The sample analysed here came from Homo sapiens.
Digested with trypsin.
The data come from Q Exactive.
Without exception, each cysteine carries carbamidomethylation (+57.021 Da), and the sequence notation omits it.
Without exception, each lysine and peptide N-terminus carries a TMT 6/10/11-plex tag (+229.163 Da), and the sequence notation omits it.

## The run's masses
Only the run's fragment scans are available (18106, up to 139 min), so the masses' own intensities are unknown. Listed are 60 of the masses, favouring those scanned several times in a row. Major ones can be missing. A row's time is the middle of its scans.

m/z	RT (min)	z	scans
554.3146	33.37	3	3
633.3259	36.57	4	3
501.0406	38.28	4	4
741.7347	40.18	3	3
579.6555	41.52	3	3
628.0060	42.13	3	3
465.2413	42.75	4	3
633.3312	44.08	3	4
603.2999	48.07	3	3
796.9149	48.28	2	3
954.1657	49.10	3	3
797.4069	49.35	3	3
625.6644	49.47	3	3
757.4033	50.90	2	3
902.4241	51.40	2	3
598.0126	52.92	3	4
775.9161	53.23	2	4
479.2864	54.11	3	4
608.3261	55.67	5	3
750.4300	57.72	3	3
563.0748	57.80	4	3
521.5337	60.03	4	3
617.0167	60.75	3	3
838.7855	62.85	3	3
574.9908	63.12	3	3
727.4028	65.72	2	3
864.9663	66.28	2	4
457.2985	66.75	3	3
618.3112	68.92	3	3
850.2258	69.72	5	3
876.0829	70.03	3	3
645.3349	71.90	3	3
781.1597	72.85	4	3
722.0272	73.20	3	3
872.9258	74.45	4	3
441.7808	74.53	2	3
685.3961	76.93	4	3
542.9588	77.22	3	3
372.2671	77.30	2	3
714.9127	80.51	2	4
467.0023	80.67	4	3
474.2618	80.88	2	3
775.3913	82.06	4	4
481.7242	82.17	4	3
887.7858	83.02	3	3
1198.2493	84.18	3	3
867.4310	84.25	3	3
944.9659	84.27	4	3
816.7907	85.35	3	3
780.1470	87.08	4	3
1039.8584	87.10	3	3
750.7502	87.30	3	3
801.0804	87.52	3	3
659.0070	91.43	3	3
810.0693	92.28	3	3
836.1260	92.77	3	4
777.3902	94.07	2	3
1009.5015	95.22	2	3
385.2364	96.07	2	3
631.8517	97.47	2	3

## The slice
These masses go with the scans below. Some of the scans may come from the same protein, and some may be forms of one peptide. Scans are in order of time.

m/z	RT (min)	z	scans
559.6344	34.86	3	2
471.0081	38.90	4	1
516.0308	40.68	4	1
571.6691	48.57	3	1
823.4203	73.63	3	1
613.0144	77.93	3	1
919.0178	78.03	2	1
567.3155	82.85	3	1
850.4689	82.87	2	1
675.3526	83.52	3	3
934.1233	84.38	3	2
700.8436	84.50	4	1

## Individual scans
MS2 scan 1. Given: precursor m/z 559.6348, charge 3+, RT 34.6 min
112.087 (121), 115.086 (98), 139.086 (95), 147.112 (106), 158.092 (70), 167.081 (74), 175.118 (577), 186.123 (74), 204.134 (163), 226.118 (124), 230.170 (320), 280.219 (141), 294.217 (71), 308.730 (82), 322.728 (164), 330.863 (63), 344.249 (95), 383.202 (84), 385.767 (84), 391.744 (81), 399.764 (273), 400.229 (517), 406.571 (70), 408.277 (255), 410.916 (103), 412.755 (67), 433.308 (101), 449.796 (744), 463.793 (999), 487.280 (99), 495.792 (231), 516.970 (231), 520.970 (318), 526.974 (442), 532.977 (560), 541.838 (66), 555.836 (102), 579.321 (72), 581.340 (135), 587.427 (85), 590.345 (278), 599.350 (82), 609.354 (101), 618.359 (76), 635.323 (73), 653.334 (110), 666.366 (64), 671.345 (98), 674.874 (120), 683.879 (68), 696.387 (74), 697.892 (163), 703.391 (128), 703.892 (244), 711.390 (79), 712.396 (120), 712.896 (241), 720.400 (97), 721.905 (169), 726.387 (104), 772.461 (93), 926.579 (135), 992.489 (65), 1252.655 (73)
ID: KGPGQPSS[+79.9663]PQR
Confidence in the match: 95%
From: CD2 antigen cytoplasmic tail-binding protein 2 (CD2BP2, O95400)
Peak assignments: 112.087 (imm. R-NH3), 158.092 (y1-NH3), 175.118 (y1), 230.170 (tag ion), 294.217 (b1^2+), 322.728 (b2^2+), 383.202 (y3-NH3), 399.764 (b4^2+), 400.229 (y3), 463.793 (b5^2+), 526.974 (prec-H3PO4^3+), 555.836 (b7^2+), 587.427 (b1), 590.345 (b8-H3PO4^2+), 653.334 (y6-H3PO4), 926.579 (b5), 992.489 (y10-H3PO4)

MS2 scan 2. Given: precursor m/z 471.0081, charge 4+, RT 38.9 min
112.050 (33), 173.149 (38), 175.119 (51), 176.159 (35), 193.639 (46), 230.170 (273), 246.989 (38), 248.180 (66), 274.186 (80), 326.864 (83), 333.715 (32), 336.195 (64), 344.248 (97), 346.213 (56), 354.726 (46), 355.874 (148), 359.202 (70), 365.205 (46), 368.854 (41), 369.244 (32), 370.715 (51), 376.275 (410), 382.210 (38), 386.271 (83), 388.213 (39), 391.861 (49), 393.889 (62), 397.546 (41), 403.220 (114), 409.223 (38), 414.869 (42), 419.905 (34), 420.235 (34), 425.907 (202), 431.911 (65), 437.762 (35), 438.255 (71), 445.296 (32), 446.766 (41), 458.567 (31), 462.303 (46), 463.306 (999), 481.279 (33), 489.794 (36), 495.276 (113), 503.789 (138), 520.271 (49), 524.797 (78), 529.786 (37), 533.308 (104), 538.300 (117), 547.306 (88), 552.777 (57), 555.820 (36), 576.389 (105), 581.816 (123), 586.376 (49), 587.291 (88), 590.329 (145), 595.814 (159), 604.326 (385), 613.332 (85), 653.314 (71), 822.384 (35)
ID: RPS[+79.9663]RPSNSNISK
Confidence in the match: 95%
From: Putative ATP-dependent RNA helicase DHX57 (DHX57, Q6P158)
Peak assignments: 193.639 (b1^2+), 230.170 (tag ion), 354.726 (b4-H3PO4^2+), 368.854 (b7^3+), 376.275 (y1), 386.271 (b1), 445.296 (y2-H2O), 446.766 (b6-H3PO4^2+), 463.306 (y2), 503.789 (b7-H3PO4^2+), 529.786 (y8-NH3^2+), 538.300 (y8^2+), 547.306 (b8-H3PO4^2+), 552.777 (b7^2+), 576.389 (y3), 587.291 (b8-H2O^2+), 604.326 (b9-H3PO4^2+), 653.314 (b9^2+)

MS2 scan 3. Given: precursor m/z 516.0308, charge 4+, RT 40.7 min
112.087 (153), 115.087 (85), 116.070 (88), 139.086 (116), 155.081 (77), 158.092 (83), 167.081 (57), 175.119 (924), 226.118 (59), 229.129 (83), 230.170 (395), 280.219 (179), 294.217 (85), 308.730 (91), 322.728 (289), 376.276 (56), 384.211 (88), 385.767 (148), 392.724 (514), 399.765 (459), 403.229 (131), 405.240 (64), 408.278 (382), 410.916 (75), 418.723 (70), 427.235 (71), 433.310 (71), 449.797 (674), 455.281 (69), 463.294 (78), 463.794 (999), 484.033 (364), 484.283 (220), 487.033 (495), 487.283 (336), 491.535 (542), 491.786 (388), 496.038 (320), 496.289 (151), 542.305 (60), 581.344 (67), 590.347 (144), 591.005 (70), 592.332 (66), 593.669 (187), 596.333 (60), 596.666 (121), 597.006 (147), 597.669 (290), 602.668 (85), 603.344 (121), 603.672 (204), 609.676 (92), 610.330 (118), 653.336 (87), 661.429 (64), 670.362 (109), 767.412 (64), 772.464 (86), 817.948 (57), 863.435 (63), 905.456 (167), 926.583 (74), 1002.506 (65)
Against scan 1, the neutral mass is about 384.21 Da heavier. Shared peaks include scan 1's b1^2+, b2^2+, b4^2+, b5, b5^2+ and y1.
ID: KGPGQPSS[+79.9663]PQRLDR
Confidence in the match: 95%
From: CD2 antigen cytoplasmic tail-binding protein 2 (CD2BP2, O95400)
Peak assignments: 112.087 (imm. R-NH3), 158.092 (y1-NH3), 175.119 (y1), 230.170 (tag ion), 294.217 (b1^2+), 322.728 (b2^2+), 384.211 (y6-NH3^2+), 392.724 (y6^2+), 399.765 (b4^2+), 403.229 (y3), 427.235 (y7-H3PO4^2+), 455.281 (b5-NH3^2+), 463.794 (b5^2+), 491.535 (prec-H3PO4^4+), 491.786 (prec-H3PO4^4+ isotope), 542.305 (y4-NH3), 590.347 (b8-H3PO4^2+), 610.330 (PQRLD internal), 670.362 (y5-NH3), 767.412 (y6-NH3), 926.583 (b5)

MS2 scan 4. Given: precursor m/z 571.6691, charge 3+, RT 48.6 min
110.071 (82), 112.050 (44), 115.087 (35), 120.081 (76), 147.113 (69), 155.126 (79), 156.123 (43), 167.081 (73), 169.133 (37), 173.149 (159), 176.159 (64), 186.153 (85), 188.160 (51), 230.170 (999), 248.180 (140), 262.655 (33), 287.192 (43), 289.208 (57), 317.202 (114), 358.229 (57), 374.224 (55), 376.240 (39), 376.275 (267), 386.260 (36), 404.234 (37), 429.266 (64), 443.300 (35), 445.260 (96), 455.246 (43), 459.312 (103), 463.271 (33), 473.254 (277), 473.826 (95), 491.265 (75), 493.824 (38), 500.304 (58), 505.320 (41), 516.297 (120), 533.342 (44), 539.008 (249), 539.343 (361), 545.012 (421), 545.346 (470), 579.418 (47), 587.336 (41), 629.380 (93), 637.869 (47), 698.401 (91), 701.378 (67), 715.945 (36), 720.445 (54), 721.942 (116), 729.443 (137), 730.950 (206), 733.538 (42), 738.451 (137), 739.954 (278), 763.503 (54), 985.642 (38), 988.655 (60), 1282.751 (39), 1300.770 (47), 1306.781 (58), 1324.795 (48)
ID: SSS[+79.9663]PVNVKK
Confidence in the match: 98%
From: Heterogeneous nuclear ribonucleoprotein U (HNRNPU, Q00839)
Peak assignments: 230.170 (tag ion), 289.208 (a1), 317.202 (b1), 376.240 (a2), 376.275 (y1), 404.234 (b2), 473.254 (b3-H3PO4), 473.826 (y4^2+), 539.008 (prec-H3PO4^3+), 539.343 (prec-H3PO4^3+ isotope), 733.538 (y2)

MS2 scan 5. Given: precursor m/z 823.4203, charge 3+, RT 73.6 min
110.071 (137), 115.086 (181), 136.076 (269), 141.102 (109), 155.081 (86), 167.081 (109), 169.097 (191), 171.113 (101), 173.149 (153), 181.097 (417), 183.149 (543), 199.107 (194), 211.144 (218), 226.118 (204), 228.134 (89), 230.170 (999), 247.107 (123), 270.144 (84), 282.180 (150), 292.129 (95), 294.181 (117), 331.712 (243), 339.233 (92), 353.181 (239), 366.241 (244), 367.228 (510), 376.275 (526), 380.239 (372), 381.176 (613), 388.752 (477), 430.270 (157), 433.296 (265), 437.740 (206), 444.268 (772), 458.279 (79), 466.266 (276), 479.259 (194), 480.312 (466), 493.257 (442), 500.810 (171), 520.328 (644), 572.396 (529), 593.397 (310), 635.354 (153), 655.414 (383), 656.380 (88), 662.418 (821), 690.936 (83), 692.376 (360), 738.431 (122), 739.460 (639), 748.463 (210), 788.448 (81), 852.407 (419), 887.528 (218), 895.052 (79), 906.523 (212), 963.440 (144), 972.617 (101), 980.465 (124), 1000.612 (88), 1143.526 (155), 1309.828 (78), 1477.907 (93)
ID: HLLS[+79.9663]PQLVQYQCGDSGK
Confidence in the match: 99%
From: Centrosomal protein of 72 kDa (CEP72, Q9P209)
Peak assignments: 110.071 (imm. H), 136.076 (imm. Y), 226.118 (PQ internal), 228.134 (VQ internal), 230.170 (tag ion), 292.129 (QY internal), 331.712 (b4-H3PO4^2+), 339.233 (a1), 367.228 (b1), 376.275 (y1), 380.239 (b5-H3PO4^2+), 433.296 (y2), 444.268 (b6-H3PO4^2+), 480.312 (b2), 493.257 (b6^2+), 500.810 (b7-H3PO4^2+), 520.328 (y3), 593.397 (b3), 635.354 (y4), 662.418 (b4-H3PO4), 692.376 (y5), 852.407 (y6), 887.528 (b6-H3PO4), 963.440 (y7-NH3), 980.465 (y7), 1000.612 (b7-H3PO4), 1143.526 (y8)

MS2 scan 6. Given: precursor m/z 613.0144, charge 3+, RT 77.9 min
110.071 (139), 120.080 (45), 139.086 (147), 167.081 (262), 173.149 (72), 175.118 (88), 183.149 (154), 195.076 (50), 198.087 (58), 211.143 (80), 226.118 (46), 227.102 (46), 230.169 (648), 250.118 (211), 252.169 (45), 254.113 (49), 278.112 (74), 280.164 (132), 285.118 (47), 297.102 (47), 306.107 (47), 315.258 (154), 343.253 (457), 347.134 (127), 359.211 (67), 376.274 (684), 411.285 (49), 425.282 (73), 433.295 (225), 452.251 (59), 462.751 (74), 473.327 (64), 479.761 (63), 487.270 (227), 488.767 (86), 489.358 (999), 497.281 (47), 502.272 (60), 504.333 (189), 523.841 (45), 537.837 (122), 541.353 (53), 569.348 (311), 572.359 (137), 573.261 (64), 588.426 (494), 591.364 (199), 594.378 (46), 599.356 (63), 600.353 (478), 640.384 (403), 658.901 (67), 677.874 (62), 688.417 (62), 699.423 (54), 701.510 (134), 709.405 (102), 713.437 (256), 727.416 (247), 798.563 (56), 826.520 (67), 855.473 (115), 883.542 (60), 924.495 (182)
ID: EAGLILGVS[+79.9663]PSAGK
Confidence in the match: 99%
From: DnaJ homolog subfamily C member 15 (DNAJC15, Q9Y5T4)
Peak assignments: 230.169 (tag ion), 359.211 (b1), 376.274 (y1), 433.295 (y2), 487.270 (b3), 504.333 (y3), 572.359 (a4), 591.364 (y4), 600.353 (b4), 688.417 (y5), 713.437 (b5), 826.520 (b6), 883.542 (b7)

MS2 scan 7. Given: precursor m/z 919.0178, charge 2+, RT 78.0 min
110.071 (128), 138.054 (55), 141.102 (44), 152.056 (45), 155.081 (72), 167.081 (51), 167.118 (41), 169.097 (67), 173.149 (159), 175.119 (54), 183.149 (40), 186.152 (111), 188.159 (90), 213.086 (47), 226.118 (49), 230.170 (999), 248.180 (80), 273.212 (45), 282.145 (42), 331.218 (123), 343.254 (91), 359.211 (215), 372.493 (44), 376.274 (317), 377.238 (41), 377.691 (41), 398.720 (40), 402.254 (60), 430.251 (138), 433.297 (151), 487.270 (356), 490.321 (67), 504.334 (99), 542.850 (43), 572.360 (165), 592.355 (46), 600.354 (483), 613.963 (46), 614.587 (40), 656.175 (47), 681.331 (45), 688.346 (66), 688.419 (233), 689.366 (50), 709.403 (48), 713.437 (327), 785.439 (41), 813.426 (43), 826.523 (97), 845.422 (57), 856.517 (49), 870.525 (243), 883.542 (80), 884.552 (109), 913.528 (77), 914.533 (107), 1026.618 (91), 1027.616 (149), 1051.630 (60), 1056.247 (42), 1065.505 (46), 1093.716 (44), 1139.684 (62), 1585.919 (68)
Same neutral mass as scan 6, at another charge and at about the same time. The peaks in common include scan 6's b4, b5, b6, b7, y1, y2, y3 and y5.
ID: EAGLILGVS[+79.9663]PSAGK
Confidence in the match: 99%
From: DnaJ homolog subfamily C member 15 (DNAJC15, Q9Y5T4)
Peak assignments: 230.170 (tag ion), 331.218 (a1), 359.211 (b1), 376.274 (y1), 402.254 (a2), 430.251 (b2), 433.297 (y2), 487.270 (b3), 504.334 (y3), 572.360 (a4), 600.354 (b4), 688.419 (y5), 713.437 (b5), 826.523 (b6), 883.542 (b7), 913.528 (y8-H3PO4), 1026.618 (y9-H3PO4), 1051.630 (b9-H3PO4)

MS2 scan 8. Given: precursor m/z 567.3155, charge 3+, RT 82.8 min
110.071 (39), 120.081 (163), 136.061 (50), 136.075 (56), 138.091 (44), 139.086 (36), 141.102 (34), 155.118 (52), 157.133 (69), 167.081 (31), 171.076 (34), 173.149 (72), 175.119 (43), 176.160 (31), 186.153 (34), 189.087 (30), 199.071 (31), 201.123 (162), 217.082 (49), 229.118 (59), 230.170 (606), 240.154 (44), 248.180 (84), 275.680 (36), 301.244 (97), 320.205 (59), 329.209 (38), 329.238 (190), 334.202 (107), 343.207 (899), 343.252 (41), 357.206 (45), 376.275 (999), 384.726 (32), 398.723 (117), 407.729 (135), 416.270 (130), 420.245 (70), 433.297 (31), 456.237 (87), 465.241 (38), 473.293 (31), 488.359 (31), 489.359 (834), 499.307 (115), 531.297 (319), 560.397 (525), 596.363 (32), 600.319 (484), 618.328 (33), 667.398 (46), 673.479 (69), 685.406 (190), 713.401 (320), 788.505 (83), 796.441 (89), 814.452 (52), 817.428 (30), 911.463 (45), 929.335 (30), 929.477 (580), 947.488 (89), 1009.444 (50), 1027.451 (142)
ID: VSDS[+79.9663]LTDLALK
Confidence in the match: 95%
From: Activating signal cointegrator 1 complex subunit 3 (ASCC3, Q8N3C0)
Peak assignments: 189.087 (TD-CO internal), 199.071 (TD-H2O internal), 201.123 (DL-CO internal), 217.082 (TD internal), 229.118 (DL internal), 230.170 (tag ion), 301.244 (a1), 329.238 (b1), 376.275 (y1), 416.270 (b2), 489.359 (y2), 531.297 (b3), 560.397 (y3), 600.319 (b4-H3PO4), 673.479 (y4), 713.401 (b5-H3PO4), 788.505 (y5), 814.452 (b6-H3PO4), 929.477 (b7-H3PO4), 1009.444 (b7-H2O), 1027.451 (b7)

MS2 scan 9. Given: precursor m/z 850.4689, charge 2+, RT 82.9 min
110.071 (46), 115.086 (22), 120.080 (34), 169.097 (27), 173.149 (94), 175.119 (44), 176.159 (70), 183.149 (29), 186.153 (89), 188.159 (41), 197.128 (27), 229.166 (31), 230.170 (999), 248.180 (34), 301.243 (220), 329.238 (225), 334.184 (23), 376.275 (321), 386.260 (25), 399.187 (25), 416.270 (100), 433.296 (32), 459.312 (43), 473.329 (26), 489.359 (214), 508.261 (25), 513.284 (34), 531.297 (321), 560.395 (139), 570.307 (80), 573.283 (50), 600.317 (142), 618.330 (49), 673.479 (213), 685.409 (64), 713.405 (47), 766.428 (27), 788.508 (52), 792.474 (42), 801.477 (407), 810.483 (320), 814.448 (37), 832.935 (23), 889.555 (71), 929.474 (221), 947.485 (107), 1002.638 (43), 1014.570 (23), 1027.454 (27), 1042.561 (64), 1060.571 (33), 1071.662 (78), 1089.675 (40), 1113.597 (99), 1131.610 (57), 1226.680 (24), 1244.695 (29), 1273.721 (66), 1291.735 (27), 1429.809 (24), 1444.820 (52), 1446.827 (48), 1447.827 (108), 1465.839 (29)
Same neutral mass as scan 8, at another charge and at about the same time. Shared peaks include that scan's b2, b3, b7, y1, y2, y3, y4 and y5.
ID: VSDS[+79.9663]LTDLALK
Confidence in the match: 99%
From: Activating signal cointegrator 1 complex subunit 3 (ASCC3, Q8N3C0)
Peak assignments: 230.170 (tag ion), 301.243 (a1), 329.238 (b1), 376.275 (y1), 416.270 (b2), 489.359 (y2), 513.284 (b3-H2O), 531.297 (b3), 560.395 (y3), 600.317 (b4-H3PO4), 673.479 (y4), 713.405 (b5-H3PO4), 788.508 (y5), 801.477 (prec-H3PO4^2+), 814.448 (b6-H3PO4), 889.555 (y6), 929.474 (b7-H3PO4), 1002.638 (y7), 1027.454 (b7), 1042.561 (b8-H3PO4), 1071.662 (y8-H3PO4), 1113.597 (b9-H3PO4), 1226.680 (b10-H3PO4), 1273.721 (y10-H3PO4)

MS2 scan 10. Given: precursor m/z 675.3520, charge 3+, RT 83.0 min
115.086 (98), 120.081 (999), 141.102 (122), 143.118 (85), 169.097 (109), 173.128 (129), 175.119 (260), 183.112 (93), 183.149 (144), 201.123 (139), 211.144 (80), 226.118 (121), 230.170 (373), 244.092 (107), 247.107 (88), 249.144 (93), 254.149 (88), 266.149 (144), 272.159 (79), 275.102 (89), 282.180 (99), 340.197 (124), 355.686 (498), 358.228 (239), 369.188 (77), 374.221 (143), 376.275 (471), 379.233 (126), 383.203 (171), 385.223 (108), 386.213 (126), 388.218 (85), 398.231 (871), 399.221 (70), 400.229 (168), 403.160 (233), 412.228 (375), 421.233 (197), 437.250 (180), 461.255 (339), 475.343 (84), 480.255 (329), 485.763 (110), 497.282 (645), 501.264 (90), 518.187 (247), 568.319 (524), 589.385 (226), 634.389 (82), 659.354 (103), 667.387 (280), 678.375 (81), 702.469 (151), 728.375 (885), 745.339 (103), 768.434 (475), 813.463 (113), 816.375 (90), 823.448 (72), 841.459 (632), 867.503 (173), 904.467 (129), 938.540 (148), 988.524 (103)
ID: SSGPTS[+79.9663]LFAVTVAPPGAR
Confidence in the match: 95%
From: Heterogeneous nuclear ribonucleoprotein U (HNRNPU, Q00839)
Peak assignments: 120.081 (imm. F), 141.102 (AP-CO internal), 169.097 (AP internal), 173.128 (VT-CO internal), 175.119 (y1), 183.112 (VT-H2O internal), 201.123 (VT internal), 226.118 (PGA internal), 230.170 (tag ion), 249.144 (y5^2+), 254.149 (AVT-H2O internal), 266.149 (APP internal), 272.159 (AVT internal), 383.203 (y4-NH3), 400.229 (y4), 461.255 (b3), 480.255 (y5-NH3), 497.282 (y5), 568.319 (y6), 659.354 (b5), 667.387 (y7), 728.375 (b6-H3PO4), 768.434 (y8), 841.459 (b7-H3PO4), 867.503 (y9), 938.540 (y10), 988.524 (b8-H3PO4)

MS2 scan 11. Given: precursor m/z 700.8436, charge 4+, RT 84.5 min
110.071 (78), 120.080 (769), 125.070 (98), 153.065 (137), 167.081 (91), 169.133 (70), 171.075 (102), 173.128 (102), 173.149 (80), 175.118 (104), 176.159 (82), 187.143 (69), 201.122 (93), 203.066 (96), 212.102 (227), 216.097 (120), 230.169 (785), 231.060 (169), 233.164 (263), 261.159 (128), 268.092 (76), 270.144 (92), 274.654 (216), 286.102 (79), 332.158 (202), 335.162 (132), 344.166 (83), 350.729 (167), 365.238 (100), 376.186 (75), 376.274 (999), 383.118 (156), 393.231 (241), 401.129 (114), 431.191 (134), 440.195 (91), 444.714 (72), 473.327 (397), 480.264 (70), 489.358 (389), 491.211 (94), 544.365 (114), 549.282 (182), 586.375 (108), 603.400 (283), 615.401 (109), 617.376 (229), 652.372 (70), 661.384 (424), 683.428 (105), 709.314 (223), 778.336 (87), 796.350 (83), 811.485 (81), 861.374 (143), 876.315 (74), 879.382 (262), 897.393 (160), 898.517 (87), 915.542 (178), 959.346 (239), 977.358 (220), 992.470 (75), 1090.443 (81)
ID: YSS[+79.9663]CSTIFLDDSTVSQPNLK
Confidence in the match: 90%
From: Cyclin-Y (CCNY, Q8ND76)
Peak assignments: 120.080 (imm. F), 173.128 (TV-CO internal), 201.122 (TV internal), 203.066 (DS internal), 212.102 (PN internal), 216.097 (SQ internal), 230.169 (tag ion), 231.060 (DD internal), 233.164 (IF-CO internal), 261.159 (IF internal), 350.729 (y4^2+), 365.238 (a1), 376.186 (FLD internal), 376.274 (y1), 393.231 (b1), 480.264 (b2), 489.358 (y2), 491.211 (FLDD internal), 549.282 (b3-H3PO4), 586.375 (y3-NH3), 603.400 (y3), 683.428 (y4-NH3), 709.314 (b4-H3PO4), 796.350 (b5-H3PO4), 811.485 (y5-NH3), 876.315 (b5-H2O), 897.393 (b6-H3PO4), 898.517 (y6-NH3), 915.542 (y6), 977.358 (b6-H2O), 1090.443 (b7-H2O)

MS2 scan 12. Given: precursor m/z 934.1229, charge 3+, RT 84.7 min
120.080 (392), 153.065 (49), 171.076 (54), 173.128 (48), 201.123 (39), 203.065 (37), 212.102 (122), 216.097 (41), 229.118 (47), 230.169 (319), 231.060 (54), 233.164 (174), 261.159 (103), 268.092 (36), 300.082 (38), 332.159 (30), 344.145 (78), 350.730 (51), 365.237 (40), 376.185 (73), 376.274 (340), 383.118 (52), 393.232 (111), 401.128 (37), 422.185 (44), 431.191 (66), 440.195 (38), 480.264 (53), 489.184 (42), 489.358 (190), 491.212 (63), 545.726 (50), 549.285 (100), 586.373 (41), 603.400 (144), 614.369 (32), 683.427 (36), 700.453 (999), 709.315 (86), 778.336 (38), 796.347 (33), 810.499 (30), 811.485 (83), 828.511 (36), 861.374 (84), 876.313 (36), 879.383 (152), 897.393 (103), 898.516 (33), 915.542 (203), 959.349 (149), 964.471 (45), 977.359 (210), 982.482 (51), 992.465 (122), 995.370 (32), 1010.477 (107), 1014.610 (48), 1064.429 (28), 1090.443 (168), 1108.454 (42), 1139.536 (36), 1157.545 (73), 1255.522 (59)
The same neutral mass as scan 11, at another charge and at about the same time. The peaks in common include scan 11's b1, b2, y1, y2, y3, y4^2+ and y6.
ID: YSS[+79.9663]CSTIFLDDSTVSQPNLK
Confidence in the match: 95%
From: Cyclin-Y (CCNY, Q8ND76)
Peak assignments: 120.080 (imm. F), 173.128 (TV-CO internal), 201.123 (TV internal), 203.065 (DS internal), 212.102 (PN internal), 216.097 (SQ internal), 229.118 (LD internal), 230.169 (tag ion), 231.060 (DD internal), 233.164 (IF-CO internal), 261.159 (IF internal), 344.145 (LDD internal), 350.730 (y4^2+), 365.237 (a1), 376.185 (FLD internal), 376.274 (y1), 393.232 (b1), 480.264 (b2), 489.358 (y2), 491.212 (FLDD internal), 549.285 (b3-H3PO4), 586.373 (y3-NH3), 603.400 (y3), 683.427 (y4-NH3), 700.453 (y4), 709.315 (b4-H3PO4), 796.347 (b5-H3PO4), 811.485 (y5-NH3), 828.511 (y5), 876.313 (b5-H2O), 897.393 (b6-H3PO4), 898.516 (y6-NH3), 915.542 (y6), 977.359 (b6-H2O), 995.370 (b6), 1010.477 (b7-H3PO4), 1014.610 (y7), 1090.443 (b7-H2O), 1108.454 (b7), 1157.545 (b8-H3PO4), 1255.522 (b8)

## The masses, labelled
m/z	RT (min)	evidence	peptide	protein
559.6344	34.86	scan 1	KGPGQPSS[+79.9663]PQR	CD2BP2
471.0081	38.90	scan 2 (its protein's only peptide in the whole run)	RPS[+79.9663]RPSNSNISK	DHX57 (rests on one peptide)
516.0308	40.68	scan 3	KGPGQPSS[+79.9663]PQRLDR	CD2BP2
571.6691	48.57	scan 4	SSS[+79.9663]PVNVKK	HNRNPU
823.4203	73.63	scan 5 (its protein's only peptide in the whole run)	HLLS[+79.9663]PQLVQYQCGDSGK	CEP72 (rests on one peptide)
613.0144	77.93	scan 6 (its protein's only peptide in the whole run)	EAGLILGVS[+79.9663]PSAGK	DNAJC15 (rests on one peptide)
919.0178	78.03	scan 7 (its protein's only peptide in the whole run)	EAGLILGVS[+79.9663]PSAGK	DNAJC15 (rests on one peptide)
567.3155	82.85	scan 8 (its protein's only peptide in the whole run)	VSDS[+79.9663]LTDLALK	ASCC3 (rests on one peptide)
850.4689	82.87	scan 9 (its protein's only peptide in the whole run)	VSDS[+79.9663]LTDLALK	ASCC3 (rests on one peptide)
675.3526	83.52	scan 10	SSGPTS[+79.9663]LFAVTVAPPGAR	HNRNPU
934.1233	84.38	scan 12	YSS[+79.9663]CSTIFLDDSTVSQPNLK	CCNY
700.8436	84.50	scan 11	YSS[+79.9663]CSTIFLDDSTVSQPNLK	CCNY

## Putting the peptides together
- Scans 1 and 3: 2 peptides of CD2 antigen cytoplasmic tail-binding protein 2 (CD2BP2, O95400). These scans cover residues 188-201 of its 341 residues.
- Scans 4 and 10: 2 peptides of Heterogeneous nuclear ribonucleoprotein U (HNRNPU, Q00839). These scans cover residues 2-10 and 187-204 of its 825 residues.